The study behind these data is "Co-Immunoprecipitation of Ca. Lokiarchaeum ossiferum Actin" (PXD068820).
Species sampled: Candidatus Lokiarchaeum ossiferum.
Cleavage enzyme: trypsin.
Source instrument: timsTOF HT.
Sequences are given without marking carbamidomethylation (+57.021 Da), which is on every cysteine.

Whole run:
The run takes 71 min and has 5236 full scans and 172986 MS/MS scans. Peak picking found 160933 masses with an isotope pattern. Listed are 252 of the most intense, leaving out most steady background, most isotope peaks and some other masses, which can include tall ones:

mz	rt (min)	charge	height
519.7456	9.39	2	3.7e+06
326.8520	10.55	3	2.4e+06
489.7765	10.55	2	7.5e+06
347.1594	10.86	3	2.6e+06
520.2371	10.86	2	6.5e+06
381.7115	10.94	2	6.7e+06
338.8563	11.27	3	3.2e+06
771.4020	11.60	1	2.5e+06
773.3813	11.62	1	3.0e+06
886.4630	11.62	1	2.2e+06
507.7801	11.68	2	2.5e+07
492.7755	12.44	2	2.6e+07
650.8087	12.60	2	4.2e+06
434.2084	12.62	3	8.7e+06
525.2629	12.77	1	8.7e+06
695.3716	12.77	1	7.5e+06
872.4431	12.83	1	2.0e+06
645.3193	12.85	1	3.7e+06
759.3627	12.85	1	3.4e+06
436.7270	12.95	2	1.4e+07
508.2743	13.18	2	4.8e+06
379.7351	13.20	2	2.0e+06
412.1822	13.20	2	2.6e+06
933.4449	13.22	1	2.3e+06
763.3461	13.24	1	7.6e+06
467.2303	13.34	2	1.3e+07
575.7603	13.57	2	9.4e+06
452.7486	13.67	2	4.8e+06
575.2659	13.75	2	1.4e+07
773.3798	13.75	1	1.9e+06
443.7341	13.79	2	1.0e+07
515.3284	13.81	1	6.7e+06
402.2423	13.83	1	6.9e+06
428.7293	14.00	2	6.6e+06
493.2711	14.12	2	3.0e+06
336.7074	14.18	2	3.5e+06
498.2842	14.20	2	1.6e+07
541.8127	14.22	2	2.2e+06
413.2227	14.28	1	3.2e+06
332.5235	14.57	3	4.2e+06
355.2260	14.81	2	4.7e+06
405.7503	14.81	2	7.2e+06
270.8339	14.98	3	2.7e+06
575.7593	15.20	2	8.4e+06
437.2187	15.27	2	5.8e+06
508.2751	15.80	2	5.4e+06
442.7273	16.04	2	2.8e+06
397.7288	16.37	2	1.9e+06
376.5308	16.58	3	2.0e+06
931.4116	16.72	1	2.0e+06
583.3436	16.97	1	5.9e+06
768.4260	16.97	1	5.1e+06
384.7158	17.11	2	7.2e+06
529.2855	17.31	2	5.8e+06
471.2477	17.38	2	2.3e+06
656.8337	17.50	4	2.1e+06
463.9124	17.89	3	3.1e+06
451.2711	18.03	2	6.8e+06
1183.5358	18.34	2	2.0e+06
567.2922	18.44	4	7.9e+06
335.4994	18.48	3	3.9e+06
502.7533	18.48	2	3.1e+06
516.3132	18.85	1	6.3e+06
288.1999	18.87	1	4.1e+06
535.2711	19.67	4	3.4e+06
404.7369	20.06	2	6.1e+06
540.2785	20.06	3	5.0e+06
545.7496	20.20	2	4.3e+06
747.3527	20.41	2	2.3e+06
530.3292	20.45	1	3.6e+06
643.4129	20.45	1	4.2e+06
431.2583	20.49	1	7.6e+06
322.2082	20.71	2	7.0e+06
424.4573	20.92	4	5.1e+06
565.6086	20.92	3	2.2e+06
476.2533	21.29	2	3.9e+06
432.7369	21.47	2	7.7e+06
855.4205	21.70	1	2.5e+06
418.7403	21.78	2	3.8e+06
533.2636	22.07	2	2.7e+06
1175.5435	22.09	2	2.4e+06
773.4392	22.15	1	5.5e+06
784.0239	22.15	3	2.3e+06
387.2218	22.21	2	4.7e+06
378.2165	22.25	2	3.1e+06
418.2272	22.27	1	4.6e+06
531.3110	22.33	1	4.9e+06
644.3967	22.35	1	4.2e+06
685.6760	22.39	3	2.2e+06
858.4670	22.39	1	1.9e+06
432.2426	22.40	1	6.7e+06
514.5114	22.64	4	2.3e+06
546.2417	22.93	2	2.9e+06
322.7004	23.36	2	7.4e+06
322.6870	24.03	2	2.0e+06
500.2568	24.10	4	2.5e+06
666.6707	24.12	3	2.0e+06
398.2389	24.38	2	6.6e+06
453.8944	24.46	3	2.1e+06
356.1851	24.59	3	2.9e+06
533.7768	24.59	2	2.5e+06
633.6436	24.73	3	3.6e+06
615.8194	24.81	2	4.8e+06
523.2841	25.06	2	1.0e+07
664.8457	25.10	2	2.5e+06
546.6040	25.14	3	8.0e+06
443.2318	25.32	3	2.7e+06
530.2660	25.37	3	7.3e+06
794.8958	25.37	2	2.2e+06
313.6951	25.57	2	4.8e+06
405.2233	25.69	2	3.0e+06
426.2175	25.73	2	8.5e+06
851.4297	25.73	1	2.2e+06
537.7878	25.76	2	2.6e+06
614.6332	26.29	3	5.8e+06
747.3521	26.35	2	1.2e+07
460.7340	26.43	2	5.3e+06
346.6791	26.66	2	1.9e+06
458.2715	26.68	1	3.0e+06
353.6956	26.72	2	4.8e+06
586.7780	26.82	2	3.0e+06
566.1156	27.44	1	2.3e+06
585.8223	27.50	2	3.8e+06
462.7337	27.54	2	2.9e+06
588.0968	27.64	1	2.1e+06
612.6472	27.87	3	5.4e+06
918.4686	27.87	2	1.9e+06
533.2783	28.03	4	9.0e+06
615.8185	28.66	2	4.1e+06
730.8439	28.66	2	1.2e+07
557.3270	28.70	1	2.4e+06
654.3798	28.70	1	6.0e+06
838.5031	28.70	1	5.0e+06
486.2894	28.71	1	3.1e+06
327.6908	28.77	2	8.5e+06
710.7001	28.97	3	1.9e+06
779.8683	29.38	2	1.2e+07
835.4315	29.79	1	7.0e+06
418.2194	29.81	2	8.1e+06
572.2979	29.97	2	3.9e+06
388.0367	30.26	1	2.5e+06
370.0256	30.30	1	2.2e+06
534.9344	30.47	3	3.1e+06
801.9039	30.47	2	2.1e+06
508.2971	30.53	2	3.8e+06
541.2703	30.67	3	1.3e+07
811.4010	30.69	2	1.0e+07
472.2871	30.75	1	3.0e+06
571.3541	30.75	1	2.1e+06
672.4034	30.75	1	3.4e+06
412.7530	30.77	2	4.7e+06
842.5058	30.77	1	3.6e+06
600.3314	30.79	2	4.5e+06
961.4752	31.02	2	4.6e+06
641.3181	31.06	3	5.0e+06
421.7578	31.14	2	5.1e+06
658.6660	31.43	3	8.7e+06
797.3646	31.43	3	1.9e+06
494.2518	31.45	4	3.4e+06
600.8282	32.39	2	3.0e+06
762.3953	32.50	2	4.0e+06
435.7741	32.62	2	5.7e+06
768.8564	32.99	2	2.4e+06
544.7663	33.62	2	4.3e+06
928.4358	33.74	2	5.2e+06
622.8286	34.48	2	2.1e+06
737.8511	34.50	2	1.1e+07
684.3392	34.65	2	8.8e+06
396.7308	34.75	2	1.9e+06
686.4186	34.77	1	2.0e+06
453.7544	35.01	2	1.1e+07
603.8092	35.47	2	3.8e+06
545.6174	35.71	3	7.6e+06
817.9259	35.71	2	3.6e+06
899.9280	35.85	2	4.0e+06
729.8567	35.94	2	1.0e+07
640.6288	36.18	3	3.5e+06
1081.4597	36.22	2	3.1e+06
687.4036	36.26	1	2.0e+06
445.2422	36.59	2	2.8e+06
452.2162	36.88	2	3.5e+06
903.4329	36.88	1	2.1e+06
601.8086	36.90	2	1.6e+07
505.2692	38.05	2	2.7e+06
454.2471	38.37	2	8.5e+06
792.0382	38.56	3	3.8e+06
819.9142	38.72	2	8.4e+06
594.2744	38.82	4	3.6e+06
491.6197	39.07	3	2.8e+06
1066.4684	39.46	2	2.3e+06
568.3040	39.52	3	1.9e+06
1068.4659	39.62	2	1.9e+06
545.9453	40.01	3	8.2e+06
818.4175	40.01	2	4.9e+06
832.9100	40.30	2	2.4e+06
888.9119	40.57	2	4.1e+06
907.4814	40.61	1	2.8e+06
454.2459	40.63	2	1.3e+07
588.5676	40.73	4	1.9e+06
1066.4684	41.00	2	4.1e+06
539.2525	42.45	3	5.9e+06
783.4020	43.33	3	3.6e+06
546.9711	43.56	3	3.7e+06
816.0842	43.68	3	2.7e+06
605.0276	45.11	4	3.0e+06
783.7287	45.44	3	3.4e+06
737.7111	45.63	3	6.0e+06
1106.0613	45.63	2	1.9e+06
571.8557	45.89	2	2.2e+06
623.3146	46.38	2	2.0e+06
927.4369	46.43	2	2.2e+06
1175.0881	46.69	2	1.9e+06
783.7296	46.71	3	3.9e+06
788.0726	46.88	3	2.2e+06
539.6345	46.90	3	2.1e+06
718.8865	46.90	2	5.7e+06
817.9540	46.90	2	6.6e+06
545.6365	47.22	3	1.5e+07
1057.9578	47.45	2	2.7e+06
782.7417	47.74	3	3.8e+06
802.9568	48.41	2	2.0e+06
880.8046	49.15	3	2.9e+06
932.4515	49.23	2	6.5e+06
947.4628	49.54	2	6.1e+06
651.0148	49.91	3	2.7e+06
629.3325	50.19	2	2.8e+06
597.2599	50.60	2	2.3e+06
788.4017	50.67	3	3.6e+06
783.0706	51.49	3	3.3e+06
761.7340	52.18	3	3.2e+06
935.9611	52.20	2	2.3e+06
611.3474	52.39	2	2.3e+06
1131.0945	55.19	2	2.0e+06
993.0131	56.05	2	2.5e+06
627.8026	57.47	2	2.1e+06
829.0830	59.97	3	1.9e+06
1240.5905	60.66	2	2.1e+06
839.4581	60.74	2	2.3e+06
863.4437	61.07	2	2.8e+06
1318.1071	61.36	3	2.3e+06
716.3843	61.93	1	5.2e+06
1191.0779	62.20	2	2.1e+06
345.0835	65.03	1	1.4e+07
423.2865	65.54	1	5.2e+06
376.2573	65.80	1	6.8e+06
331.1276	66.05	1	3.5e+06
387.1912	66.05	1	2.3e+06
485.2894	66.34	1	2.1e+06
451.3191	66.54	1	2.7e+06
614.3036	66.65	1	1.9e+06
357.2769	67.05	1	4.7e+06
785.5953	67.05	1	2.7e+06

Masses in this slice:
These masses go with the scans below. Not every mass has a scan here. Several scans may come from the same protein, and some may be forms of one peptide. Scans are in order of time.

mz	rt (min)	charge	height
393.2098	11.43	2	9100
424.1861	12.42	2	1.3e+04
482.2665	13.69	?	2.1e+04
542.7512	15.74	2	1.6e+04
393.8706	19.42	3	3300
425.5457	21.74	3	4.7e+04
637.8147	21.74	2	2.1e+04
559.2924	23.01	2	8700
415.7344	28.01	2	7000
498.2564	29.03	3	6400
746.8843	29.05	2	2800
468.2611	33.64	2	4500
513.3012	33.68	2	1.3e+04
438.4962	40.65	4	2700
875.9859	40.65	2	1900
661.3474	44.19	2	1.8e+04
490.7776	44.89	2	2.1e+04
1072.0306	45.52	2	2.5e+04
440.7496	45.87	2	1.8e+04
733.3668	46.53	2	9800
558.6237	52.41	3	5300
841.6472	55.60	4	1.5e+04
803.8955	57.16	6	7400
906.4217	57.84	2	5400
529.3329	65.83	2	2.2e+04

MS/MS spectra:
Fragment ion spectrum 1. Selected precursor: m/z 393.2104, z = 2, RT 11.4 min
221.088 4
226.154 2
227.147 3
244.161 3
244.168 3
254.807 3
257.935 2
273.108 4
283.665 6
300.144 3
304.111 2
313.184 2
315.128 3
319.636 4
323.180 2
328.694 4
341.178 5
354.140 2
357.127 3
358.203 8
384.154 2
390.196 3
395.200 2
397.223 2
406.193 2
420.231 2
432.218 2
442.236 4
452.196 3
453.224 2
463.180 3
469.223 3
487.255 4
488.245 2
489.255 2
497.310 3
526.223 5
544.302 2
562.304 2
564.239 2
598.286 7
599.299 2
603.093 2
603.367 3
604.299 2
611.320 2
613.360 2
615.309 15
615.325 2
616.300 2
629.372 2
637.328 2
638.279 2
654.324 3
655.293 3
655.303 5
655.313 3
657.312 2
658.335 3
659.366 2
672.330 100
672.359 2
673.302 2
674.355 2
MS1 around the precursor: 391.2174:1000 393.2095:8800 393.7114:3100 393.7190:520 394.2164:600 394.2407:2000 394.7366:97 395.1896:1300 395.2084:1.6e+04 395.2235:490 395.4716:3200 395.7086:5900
Ions assigned: y2 +PK at 244.168; y3 +N at 358.203; y4 +E at 487.255; y5 +Q at 615.309; y6 +G at 672.330; y2-H2O at 226.154; y3-NH3 at 341.178; y5-NH3 at 598.286; y6-H2O at 654.324; y6-NH3 at 655.303; internal GQE at 315.128
Shortlist: {"IGQENPK": "confident"}

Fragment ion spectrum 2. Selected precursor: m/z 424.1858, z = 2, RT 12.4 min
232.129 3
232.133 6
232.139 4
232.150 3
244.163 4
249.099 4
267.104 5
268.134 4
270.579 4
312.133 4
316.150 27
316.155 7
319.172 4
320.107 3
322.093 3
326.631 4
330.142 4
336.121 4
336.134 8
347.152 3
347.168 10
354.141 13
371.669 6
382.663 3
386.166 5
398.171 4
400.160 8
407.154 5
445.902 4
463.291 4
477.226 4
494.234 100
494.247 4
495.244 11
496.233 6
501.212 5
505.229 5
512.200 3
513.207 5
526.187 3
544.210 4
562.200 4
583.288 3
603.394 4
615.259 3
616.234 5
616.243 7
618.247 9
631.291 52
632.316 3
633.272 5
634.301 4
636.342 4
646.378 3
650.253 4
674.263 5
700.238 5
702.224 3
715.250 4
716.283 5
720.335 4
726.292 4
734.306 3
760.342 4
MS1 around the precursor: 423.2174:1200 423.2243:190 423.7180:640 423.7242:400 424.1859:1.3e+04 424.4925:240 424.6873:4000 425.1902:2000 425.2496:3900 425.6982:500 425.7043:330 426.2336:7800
Ions assigned: y2 +GR at 232.139; y3 +D at 347.168; y4 +F at 494.234; y5 +H at 631.291; y5^2 at 316.150; y6 +E at 760.342; b3 +SEH at 354.141; b4 +F at 501.212; b5 +D at 616.234; y3-NH3 at 330.142; y6-H2O^2 at 371.669; b3-H2O at 336.134; internal HFD at 400.160
Shortlist: {"SEHFDGR": "confident"}

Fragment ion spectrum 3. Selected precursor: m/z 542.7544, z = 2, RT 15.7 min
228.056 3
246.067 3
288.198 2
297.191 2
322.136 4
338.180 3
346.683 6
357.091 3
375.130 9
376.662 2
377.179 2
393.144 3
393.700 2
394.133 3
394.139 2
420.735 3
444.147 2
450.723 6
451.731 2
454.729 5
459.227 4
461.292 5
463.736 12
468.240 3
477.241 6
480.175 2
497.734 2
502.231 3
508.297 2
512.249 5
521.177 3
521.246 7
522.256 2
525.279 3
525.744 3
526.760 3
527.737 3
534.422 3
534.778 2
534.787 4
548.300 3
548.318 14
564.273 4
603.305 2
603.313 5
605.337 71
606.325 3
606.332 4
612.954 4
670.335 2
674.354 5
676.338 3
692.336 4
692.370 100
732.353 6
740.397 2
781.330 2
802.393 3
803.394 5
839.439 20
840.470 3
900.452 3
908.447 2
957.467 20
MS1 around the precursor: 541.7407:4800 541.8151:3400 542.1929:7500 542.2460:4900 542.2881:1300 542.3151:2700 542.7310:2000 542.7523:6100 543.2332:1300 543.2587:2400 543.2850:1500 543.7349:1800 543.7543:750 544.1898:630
Ions assigned: y4 at 461.292; y5 +S at 548.318; y6 +G at 605.337; y7 +S at 692.370; y7^2 at 346.683; y8 +F at 839.439; y9^2 +S at 463.736; b3 +[+43.0058]-DSF at 393.144; b4 +S at 480.175; y7-H2O at 674.354; y7-NH3^2 at 338.180; y9-H2O at 908.447; y9-H2O^2 at 454.729; b3-H2O at 375.130
Shortlist: {"[+43.0058]-DSFSGSGTRK": "probable"}

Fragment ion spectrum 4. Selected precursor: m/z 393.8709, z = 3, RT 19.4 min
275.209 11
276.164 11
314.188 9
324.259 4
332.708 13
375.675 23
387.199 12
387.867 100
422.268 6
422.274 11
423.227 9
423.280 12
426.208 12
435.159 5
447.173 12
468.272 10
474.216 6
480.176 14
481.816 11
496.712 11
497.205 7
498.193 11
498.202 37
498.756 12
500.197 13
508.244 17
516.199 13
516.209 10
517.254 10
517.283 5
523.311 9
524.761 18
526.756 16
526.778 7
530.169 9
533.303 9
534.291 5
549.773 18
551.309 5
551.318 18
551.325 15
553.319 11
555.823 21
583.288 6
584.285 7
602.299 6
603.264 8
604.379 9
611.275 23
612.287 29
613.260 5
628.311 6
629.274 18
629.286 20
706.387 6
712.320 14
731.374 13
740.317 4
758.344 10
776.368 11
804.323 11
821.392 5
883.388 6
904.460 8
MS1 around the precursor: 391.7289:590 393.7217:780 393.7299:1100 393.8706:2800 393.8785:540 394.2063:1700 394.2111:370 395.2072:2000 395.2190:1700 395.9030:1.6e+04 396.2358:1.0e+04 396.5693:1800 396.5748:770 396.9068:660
Ions assigned: y2 +KK at 275.209; y3 +F at 422.274; y4 +E at 551.318; y4^2 at 276.164; y5^2 +L at 332.708; y7^2 +RD at 468.272; b4 at 516.209; b5 +L at 629.286; b6 +E at 758.344; b8^2 +FK at 517.254; y4-H2O at 533.303; y4-NH3 at 534.291; b4-H2O at 498.193; b5-H2O at 611.275; b6-H2O at 740.317; b8-H2O^2 at 508.244; p-H2O^3 at 387.867
Shortlist: {"EDRDLEFKK": "confident"}

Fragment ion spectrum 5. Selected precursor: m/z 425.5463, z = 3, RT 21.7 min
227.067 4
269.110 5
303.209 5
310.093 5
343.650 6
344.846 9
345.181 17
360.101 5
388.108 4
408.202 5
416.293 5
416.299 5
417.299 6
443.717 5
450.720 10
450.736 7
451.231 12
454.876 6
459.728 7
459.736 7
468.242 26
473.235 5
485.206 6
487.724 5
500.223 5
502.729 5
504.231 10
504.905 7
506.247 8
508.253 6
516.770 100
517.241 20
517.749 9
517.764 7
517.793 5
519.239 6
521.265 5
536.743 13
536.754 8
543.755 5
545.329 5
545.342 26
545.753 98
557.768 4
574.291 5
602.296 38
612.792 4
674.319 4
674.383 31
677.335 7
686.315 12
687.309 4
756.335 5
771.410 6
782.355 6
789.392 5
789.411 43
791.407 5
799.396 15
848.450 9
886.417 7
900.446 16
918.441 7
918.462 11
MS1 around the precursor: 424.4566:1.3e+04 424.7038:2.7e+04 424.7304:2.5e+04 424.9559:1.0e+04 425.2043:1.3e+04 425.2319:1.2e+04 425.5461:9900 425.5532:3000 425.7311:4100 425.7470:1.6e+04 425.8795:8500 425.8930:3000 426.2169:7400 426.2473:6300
Ions assigned: y2 +RK at 303.209; y3 +I at 416.299; y4 +E at 545.342; y5 +E at 674.383; y6 +D at 789.411; y7 +E at 918.462; y7^2 at 459.728; y8^2 +D at 517.241; y9^2 +G at 545.753; y10^2 +L at 602.296; y6-H2O at 771.410; y7-H2O at 900.446; y7-H2O^2 at 450.720; y9-H2O^2 at 536.754; internal DED at 360.101
Shortlist: {"ALGDEDEEIRK": "confident"}

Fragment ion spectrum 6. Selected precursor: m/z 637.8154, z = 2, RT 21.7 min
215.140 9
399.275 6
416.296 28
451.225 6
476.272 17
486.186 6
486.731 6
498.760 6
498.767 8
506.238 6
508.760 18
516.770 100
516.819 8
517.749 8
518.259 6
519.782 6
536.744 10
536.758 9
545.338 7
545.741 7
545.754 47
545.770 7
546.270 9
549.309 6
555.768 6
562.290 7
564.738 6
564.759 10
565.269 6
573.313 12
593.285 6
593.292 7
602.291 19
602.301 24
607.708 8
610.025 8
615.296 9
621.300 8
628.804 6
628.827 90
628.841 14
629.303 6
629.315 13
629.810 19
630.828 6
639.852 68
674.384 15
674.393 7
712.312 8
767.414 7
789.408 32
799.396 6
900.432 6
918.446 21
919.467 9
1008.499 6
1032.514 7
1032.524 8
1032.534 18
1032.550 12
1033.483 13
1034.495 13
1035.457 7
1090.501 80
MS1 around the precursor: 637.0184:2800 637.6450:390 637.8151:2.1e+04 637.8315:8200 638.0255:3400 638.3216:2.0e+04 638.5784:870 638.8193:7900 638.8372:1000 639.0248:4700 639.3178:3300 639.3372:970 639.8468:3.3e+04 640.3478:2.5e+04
Same neutral mass as scan 5, in a different charge state and at about the same time. Shared peaks include that scan's y3, y4, y5, y6, y7, y9^2 and y10^2.
Ions assigned: y3 +IRK at 416.296; y4 +E at 545.338; y5 +E at 674.384; y6 +D at 789.408; y7 +E at 918.446; y8 +D at 1033.483; y9 +G at 1090.501; y9^2 at 545.754; y10^2 +L at 602.301; b10^2 at 564.759; y3-NH3 at 399.275; y7-H2O at 900.432; y7-NH3^2 at 451.225; y9-H2O^2 at 536.744; y10-H2O^2 at 593.292; p-H2O^2 at 628.804; p-NH3^2 at 629.303; y8 isotope at 1034.495
Shortlist: {"ALGDEDEEIRK": "confident"}

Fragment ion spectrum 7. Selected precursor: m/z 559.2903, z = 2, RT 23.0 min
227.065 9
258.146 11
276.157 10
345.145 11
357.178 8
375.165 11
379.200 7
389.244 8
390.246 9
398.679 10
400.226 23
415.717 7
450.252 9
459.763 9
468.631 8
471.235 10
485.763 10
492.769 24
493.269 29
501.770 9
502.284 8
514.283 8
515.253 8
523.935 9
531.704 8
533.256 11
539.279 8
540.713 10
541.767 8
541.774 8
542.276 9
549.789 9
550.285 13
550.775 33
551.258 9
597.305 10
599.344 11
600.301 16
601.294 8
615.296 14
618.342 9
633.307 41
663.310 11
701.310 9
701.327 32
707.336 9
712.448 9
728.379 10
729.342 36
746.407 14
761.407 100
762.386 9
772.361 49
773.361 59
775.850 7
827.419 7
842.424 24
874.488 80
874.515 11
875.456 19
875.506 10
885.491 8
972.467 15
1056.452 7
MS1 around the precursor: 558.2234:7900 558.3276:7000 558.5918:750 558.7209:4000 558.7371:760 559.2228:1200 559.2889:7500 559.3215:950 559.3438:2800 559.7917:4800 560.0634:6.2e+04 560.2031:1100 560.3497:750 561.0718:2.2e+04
Ions assigned: y2 +EK at 276.157; y3 +I at 389.244; y5 +DE at 633.307; y6 +K at 761.407; y7 +L at 874.488; y8^2 +Q at 501.770; b3 +DQL at 357.178; b5 +KD at 600.301; b6 +E at 729.342; b7 +I at 842.424; y2-H2O at 258.146; y5-H2O at 615.296; y8-H2O^2 at 492.769; y8-NH3^2 at 493.269; b2-NH3 at 227.065; p-H2O^2 at 550.285; p-NH3^2 at 550.775
Shortlist: {"DQLKDEIEK": "confident"}

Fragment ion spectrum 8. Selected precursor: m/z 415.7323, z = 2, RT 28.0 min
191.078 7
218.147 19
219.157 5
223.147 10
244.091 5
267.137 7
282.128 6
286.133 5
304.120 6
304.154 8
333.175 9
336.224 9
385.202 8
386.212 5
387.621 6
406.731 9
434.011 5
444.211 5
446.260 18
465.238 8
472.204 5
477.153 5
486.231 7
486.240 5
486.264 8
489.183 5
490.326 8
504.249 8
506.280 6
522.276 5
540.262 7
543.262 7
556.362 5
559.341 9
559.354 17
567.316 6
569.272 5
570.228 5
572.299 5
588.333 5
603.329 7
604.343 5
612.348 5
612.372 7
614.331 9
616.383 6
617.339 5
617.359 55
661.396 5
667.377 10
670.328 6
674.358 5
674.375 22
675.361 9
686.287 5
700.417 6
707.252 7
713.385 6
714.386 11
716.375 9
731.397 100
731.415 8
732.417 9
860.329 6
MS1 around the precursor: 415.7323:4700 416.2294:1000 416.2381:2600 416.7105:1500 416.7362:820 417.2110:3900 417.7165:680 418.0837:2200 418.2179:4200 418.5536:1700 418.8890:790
Ions assigned: y2 +AK at 218.147; y3 +D at 333.175; y4 +I at 446.260; y5 +L at 559.341; y6 +D at 674.375; y7 +G at 731.397; b4 at 385.202; y7-H2O at 713.385; p-H2O^2 at 406.731
Shortlist: {"VGDLIDAK": "confident"}

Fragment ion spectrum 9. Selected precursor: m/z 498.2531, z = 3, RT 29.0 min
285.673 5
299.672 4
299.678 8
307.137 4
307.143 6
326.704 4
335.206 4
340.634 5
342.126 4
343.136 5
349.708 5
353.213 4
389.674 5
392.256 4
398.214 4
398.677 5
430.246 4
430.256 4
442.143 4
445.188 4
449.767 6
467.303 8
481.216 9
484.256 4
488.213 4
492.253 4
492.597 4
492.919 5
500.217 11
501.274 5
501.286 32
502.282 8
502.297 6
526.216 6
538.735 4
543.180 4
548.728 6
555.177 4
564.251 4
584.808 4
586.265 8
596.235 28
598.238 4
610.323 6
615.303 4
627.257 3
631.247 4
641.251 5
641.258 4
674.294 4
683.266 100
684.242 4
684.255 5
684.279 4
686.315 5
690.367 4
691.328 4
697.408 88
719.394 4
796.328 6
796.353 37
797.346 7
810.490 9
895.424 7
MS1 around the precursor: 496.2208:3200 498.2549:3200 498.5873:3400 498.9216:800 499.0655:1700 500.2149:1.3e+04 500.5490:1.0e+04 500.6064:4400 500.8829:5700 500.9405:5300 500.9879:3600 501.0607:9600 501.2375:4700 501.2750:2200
Ions assigned: y2 +CK at 307.143; y4 +SS at 481.216; y5 +D at 596.235; y6 +S at 683.266; y7 +L at 796.353; y7^2 at 398.677; y11^2 at 610.323; b6 at 697.408; b7 +L at 810.490; y7-H2O^2 at 389.674; b11-H2O^2 at 584.808; p-H2O^3 at 492.253
Shortlist: {"CLK[+14.0157]APILSDSSCK": "probable"}

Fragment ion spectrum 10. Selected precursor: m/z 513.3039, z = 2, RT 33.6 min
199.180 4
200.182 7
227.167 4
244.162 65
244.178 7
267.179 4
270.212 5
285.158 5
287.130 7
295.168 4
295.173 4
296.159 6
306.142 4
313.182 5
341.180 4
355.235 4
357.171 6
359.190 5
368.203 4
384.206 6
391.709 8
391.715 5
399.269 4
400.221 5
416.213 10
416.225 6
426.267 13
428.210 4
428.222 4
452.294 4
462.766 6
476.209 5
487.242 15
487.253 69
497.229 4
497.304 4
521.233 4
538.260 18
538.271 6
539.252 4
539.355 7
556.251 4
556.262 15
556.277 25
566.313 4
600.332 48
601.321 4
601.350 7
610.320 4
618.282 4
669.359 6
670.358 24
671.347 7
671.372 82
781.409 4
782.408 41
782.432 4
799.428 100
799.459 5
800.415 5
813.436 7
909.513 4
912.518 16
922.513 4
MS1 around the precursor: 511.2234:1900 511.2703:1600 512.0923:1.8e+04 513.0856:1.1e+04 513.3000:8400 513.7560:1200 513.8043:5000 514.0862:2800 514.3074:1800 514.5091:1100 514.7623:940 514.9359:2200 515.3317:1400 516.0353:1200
Ions assigned: y2 +PK at 244.162; y3 +D at 359.190; y4 +G at 416.213; y5 +A at 487.253; y6 +L at 600.332; y7 +A at 671.372; y8 +Q at 799.428; y8^2 at 400.221; y9 +L at 912.518; b3 +LLQ at 355.235; b4 +A at 426.267; b5 +L at 539.355; b8 +AGD at 782.432; y3-H2O at 341.180; y8-H2O at 781.409; y8-NH3 at 782.408; y8-NH3^2 at 391.709; a2 at 199.180
Shortlist: {"LLQALAGDPK": "confident"}

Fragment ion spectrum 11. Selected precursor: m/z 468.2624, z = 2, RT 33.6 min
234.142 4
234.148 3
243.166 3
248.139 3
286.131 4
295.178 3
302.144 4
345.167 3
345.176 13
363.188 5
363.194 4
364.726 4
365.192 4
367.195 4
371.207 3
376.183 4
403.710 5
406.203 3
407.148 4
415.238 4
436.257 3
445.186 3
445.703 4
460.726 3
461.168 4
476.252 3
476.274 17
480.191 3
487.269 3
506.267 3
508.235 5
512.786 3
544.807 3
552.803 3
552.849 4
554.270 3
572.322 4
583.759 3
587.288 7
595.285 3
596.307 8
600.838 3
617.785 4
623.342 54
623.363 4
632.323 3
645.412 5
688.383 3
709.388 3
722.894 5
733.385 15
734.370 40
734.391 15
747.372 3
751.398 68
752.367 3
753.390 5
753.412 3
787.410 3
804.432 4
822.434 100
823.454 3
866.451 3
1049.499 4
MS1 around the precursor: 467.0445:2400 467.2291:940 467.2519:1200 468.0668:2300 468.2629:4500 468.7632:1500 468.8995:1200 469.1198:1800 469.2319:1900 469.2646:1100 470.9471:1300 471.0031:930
Ions assigned: y2 +SK at 234.148; y3 +E at 363.188; y4 +L at 476.274; y5 +F at 623.342; y6 +Q at 751.398; y7 +A at 822.434; y3-H2O at 345.176; y6-H2O at 733.385; y6-NH3 at 734.370; y6-H2O^2 at 367.195; y7-H2O at 804.432; b3-H2O at 295.178
Shortlist: {"LAQFLESK": "confident"}

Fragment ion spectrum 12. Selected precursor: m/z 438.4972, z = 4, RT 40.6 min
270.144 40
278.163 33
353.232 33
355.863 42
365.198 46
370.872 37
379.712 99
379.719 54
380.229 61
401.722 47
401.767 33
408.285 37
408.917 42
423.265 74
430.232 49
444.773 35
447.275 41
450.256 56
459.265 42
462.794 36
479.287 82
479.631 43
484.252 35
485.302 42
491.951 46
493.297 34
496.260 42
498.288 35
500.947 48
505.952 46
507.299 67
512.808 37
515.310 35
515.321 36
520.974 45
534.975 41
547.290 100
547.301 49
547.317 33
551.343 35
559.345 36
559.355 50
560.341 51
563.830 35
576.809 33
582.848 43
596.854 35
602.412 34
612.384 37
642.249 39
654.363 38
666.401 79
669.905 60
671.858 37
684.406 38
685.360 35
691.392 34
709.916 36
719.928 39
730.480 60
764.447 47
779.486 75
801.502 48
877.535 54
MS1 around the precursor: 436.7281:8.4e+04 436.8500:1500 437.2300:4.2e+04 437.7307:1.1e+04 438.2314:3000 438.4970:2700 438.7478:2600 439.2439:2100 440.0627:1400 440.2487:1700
Ions assigned: y3 +LYK at 423.265; y10^2 at 612.384; y11^2 +D at 669.905; y12^3 +P at 479.287; y12-NH3^2 at 709.916
Shortlist: {"SNNPDAIRPLIHLYK": "probable"}

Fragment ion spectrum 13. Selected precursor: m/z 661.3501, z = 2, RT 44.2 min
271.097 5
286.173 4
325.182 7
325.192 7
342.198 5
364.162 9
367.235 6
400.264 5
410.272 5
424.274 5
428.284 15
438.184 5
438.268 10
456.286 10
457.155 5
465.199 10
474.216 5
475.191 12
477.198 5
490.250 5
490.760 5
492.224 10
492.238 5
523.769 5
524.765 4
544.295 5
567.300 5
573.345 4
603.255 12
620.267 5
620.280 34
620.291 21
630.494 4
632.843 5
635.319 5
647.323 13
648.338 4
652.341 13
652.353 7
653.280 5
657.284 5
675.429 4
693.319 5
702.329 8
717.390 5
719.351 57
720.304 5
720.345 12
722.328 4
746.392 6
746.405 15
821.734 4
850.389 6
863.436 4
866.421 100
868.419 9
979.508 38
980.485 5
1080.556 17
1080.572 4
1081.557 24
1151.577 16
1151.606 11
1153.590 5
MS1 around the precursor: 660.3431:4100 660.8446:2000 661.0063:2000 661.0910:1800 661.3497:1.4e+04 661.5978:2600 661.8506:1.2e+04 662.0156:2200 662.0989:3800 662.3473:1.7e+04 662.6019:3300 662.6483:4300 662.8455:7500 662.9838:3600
Ions assigned: y3 +GCK at 364.162; y4 +Q at 492.224; y5 +Q at 620.280; y6 +V at 719.351; y7 +F at 866.421; y8 +L at 979.508; y8^2 at 490.250; y9 +T at 1080.556; y10 +A at 1151.577; y11^2 +I at 632.843; b5 at 456.286; y4-H2O at 474.216; y4-NH3 at 475.191; y5-NH3 at 603.255; y6-NH3 at 702.329; y10-H2O^2 at 567.300; b4-H2O at 325.192; b5-H2O at 438.268; a5 at 428.284; p-H2O^2 at 652.341
Shortlist: {"GIATLFVQQGCK": "confident"}

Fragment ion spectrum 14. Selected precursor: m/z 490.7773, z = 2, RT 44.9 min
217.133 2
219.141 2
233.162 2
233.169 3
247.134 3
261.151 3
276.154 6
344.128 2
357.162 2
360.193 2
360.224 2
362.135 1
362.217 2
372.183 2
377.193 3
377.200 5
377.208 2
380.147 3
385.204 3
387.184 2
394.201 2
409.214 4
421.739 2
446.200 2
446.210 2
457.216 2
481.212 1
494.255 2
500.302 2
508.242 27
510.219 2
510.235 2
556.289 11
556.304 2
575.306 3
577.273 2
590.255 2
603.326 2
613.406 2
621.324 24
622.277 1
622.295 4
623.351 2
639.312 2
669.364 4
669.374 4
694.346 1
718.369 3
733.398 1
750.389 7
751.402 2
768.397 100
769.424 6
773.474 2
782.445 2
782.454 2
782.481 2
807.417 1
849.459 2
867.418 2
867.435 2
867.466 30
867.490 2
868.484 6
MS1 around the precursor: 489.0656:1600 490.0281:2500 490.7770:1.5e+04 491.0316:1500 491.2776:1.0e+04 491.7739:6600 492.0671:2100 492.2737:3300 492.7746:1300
Ions assigned: y2 +EK at 276.154; y3 +T at 377.200; y4 +M at 508.242; y5 +L at 621.324; y6 +F at 768.397; y7 +V at 867.466; b3 +IVF at 360.224; y6-H2O at 750.389; y7-H2O at 849.459; internal MTE-H2O at 344.128; internal MTE at 362.135
Shortlist: {"IVFLMTEK": "confident"}

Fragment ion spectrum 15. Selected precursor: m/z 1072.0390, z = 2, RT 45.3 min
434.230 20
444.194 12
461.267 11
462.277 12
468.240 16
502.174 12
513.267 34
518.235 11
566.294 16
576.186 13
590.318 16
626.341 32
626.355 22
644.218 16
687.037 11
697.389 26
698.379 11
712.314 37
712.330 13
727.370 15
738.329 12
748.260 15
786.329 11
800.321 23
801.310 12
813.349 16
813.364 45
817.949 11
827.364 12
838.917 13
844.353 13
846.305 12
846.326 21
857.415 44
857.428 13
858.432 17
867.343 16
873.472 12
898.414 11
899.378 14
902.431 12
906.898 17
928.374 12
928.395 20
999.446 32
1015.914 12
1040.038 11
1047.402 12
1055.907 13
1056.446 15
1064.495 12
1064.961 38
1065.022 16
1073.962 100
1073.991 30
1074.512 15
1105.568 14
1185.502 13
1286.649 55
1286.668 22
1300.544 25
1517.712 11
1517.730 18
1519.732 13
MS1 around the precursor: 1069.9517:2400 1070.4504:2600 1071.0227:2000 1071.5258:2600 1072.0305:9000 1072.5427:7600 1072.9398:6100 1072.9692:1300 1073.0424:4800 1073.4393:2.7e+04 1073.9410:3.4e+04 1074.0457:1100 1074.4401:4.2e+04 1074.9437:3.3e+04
Ions assigned: y4 at 461.267; y5 +E at 590.318; y12 at 1286.649; y14 +AC at 1517.730; b6 at 513.267; b7 +I at 626.355; b8 +A at 697.389; b9 +C at 857.415
Shortlist: {"ALGGDVIACPADVTNVEQVSK": "probable"}

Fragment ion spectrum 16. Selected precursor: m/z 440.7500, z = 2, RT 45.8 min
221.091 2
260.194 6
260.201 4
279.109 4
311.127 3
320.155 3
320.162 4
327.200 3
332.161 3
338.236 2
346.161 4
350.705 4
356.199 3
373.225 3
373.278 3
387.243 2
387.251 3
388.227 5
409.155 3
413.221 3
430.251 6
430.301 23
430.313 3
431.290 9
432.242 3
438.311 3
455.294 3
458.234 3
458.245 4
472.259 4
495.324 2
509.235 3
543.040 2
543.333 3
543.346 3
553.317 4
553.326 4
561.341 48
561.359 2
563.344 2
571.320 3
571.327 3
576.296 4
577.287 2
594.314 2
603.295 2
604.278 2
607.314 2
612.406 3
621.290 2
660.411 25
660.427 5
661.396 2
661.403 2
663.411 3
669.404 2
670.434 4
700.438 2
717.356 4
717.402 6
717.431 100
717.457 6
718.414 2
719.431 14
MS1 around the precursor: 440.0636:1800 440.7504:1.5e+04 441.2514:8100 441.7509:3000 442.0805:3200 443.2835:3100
Ions assigned: y2 +LK at 260.194; y3 +L at 373.278; y4 +G at 430.301; y5 +M at 561.341; y6 +V at 660.411; y7 +G at 717.431; b2 +YG at 221.091; b3 +V at 320.162; y7-NH3^2 at 350.705; b6-H2O at 603.295; p-NH3^2 at 432.242
Shortlist: {"YGVMGLLK": "confident"}

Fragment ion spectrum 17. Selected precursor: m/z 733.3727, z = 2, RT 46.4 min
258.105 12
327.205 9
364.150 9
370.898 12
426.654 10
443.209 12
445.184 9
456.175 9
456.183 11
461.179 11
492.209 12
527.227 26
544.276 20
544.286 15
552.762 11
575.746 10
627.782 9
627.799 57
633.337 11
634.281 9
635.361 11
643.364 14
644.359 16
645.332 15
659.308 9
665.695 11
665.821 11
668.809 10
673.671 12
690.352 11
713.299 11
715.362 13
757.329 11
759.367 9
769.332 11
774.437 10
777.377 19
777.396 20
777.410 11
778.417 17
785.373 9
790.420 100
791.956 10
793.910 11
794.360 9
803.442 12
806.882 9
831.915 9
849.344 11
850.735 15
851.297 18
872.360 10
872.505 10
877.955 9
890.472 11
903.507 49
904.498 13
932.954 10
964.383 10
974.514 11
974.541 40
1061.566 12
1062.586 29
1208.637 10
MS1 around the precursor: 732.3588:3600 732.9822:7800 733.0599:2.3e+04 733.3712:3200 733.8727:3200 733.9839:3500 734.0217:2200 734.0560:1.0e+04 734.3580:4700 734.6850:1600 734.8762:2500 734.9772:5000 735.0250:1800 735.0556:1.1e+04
Ions assigned: y5 at 544.286; y6 +V at 643.364; y7 +F at 790.420; y8 +I at 903.507; y9 +A at 974.541; y10 +S at 1061.566; y11 +F at 1208.637; b2 +EQ at 258.105; b4 +FS at 492.209; b6-NH3 at 659.308
Shortlist: {"EQFSAIFVNGPTR": "confident"}

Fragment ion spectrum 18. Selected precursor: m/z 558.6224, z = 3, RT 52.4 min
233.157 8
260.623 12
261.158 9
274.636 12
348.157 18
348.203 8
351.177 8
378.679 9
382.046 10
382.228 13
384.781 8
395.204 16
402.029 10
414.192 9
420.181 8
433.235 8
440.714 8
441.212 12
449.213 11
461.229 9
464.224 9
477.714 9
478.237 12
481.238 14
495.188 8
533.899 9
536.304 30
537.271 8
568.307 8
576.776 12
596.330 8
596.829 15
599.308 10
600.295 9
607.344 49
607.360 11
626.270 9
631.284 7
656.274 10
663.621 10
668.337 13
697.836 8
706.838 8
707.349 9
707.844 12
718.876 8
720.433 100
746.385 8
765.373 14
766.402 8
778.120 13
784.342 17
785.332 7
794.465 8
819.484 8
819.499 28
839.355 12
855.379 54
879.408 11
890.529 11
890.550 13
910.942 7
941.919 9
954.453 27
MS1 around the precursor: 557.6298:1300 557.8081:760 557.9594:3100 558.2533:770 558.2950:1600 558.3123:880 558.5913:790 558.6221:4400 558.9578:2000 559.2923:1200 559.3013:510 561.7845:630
Ions assigned: y4 at 536.304; y5 +A at 607.344; y6 +L at 720.433; y7 +V at 819.499; y8 +A at 890.529; b4 at 395.204; b6 +CT at 656.274; b7 +Q at 784.342; b8 +A at 855.379; b9 +V at 954.453; b13^2 at 707.844; internal FL at 261.158; internal AEF at 348.157
Shortlist: {"GTHVCTQAVLAEFLK": "confident"}

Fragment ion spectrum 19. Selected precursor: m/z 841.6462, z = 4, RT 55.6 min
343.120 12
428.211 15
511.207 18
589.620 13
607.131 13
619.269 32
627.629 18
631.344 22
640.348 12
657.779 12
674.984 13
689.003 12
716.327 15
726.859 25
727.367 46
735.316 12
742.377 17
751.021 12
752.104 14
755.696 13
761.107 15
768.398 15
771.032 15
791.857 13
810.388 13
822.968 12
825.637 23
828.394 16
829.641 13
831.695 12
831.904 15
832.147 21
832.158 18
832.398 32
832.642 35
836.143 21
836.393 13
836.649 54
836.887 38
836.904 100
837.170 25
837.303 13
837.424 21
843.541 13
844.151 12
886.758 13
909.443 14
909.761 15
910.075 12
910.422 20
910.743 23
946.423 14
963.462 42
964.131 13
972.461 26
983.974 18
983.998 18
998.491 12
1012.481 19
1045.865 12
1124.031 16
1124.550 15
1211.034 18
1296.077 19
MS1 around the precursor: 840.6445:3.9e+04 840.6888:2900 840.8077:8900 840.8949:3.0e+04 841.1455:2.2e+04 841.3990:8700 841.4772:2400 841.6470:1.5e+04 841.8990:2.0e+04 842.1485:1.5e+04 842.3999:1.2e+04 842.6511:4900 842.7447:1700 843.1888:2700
Ions assigned: no ion series assigned
Shortlist: unknown

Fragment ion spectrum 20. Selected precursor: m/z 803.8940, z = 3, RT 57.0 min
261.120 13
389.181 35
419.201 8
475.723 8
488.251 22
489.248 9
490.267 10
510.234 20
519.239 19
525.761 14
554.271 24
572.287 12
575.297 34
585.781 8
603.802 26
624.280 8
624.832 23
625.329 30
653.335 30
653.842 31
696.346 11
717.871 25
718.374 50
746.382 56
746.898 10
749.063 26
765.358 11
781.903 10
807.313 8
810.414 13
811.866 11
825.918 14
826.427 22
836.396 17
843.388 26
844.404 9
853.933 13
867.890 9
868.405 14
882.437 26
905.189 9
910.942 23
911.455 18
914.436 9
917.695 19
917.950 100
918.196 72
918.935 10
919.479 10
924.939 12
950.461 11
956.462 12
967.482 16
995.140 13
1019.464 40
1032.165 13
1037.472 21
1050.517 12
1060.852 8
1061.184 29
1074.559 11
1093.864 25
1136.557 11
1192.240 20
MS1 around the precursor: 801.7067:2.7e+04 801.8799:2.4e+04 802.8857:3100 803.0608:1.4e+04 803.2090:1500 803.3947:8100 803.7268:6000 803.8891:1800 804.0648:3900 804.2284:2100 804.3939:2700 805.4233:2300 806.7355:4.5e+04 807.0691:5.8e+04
Ions assigned: no ion series assigned
Shortlist: not identified

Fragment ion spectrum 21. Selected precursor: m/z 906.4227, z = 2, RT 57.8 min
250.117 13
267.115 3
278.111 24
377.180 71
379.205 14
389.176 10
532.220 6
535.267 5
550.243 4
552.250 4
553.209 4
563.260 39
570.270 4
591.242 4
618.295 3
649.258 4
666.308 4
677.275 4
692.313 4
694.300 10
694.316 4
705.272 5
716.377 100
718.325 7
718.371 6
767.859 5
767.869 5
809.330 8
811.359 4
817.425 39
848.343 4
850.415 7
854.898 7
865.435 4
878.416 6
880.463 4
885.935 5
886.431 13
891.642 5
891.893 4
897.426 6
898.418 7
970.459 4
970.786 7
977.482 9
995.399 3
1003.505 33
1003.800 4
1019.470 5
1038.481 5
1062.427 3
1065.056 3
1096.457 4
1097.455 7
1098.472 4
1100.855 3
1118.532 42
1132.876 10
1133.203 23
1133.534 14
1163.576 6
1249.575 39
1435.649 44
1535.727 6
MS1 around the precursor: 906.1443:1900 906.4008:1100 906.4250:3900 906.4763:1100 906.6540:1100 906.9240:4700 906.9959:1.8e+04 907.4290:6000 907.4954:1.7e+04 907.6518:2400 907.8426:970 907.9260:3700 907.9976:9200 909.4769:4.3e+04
Ions assigned: y6 at 716.377; y7 +T at 817.425; y8 +W at 1003.505; y9 +D at 1118.532; y10 +M at 1249.575; y11 +W at 1435.649; y11^2 at 718.325; y12^2 +V at 767.859; b2 +NY at 278.111; b3 +V at 377.180; b4 +W at 563.260; b5 +M at 694.300; b6 +D at 809.330; b7 +W at 995.399; b8 +T at 1096.457; b5-NH3 at 677.275; a2 at 250.117; a4 at 535.267; a5 at 666.308; internal VWMD at 532.220; internal PACQL at 570.270
Shortlist: {"NYVWMDWTPACQLK": "confident"}

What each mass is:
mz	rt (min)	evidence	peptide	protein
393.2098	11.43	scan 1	IGQENPK	HEAT repeat domain-containing protein (A0ABY6HX82)
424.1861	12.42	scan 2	SEHFDGR	HEAT repeat domain-containing protein (A0ABY6HX82)
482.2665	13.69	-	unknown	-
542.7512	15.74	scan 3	[+43.0058]-DSFSGSGTRK	-
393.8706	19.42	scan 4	EDRDLEFKK	L-rhamnose 1-dehydrogenase (NADP(+)) (A0ABY6HRK1)
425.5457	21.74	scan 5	ALGDEDEEIRK	HEAT repeat domain-containing protein (A0ABY6HX82)
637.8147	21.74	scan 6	ALGDEDEEIRK	HEAT repeat domain-containing protein (A0ABY6HX82)
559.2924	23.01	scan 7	DQLKDEIEK	Uncharacterized protein (A0ABY6HY18)
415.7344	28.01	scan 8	VGDLIDAK	rpl10
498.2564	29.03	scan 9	CLK[+14.0157]APILSDSSCK	PRSS1 of Bos taurus, a contaminant
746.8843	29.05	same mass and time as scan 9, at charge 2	CLK[+14.0157]APILSDSSCK	PRSS1 of Bos taurus, a contaminant
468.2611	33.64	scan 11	LAQFLESK	rpl10
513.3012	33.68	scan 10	LLQALAGDPK	HEAT repeat domain-containing protein (A0ABY6HX82)
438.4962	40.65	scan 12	SNNPDAIRPLIHLYK	HEAT repeat domain-containing protein (A0ABY6HX82)
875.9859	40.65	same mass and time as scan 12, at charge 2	SNNPDAIRPLIHLYK	HEAT repeat domain-containing protein (A0ABY6HX82)
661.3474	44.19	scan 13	GIATLFVQQGCK	L-rhamnose 1-dehydrogenase (NADP(+)) (A0ABY6HRK1)
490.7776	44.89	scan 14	IVFLMTEK	SCP2 domain-containing protein (A0ABY6I1M3)
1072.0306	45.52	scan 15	ALGGDVIACPADVTNVEQVSK	L-rhamnose 1-dehydrogenase (NADP(+)) (A0ABY6HRK1)
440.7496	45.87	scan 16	YGVMGLLK	HEAT repeat domain-containing protein (A0ABY6HX82)
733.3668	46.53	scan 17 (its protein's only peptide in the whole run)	EQFSAIFVNGPTR	Uncharacterized protein (A0ABY6HUQ3) (rests on one peptide)
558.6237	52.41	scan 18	GTHVCTQAVLAEFLK	L-rhamnose 1-dehydrogenase (NADP(+)) (A0ABY6HRK1)
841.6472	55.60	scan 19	unknown	-
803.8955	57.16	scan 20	unknown	-
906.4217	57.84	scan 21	NYVWMDWTPACQLK	SCP2 domain-containing protein (A0ABY6I1M3)
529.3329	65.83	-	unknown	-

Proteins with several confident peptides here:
- Scans 1, 2, 5, 6, 10, 12 and 16: 6 peptides of HEAT repeat domain-containing protein (NEF87_004405, A0ABY6HX82). These scans cover residues 65-71, 92-101, 160-170, 202-209, 242-256 and 272-278 of its 337 residues.
- Scans 4, 13, 15 and 18: 4 peptides of L-rhamnose 1-dehydrogenase (NADP(+)) (NEF87_002425, A0ABY6HRK1). These scans cover residues 22-33, 53-73 and 118-141 of its 263 residues.
- Scans 8 and 11: 2 peptides of Large ribosomal subunit protein uL10 (rpl10, A0ABY6HZQ0). These scans cover residues 98-105 and 165-172 of its 319 residues.
- Scans 14 and 21: 2 peptides of SCP2 domain-containing protein (NEF87_004757, A0ABY6I1M3). These scans cover residues 87-94 and 118-131 of its 176 residues.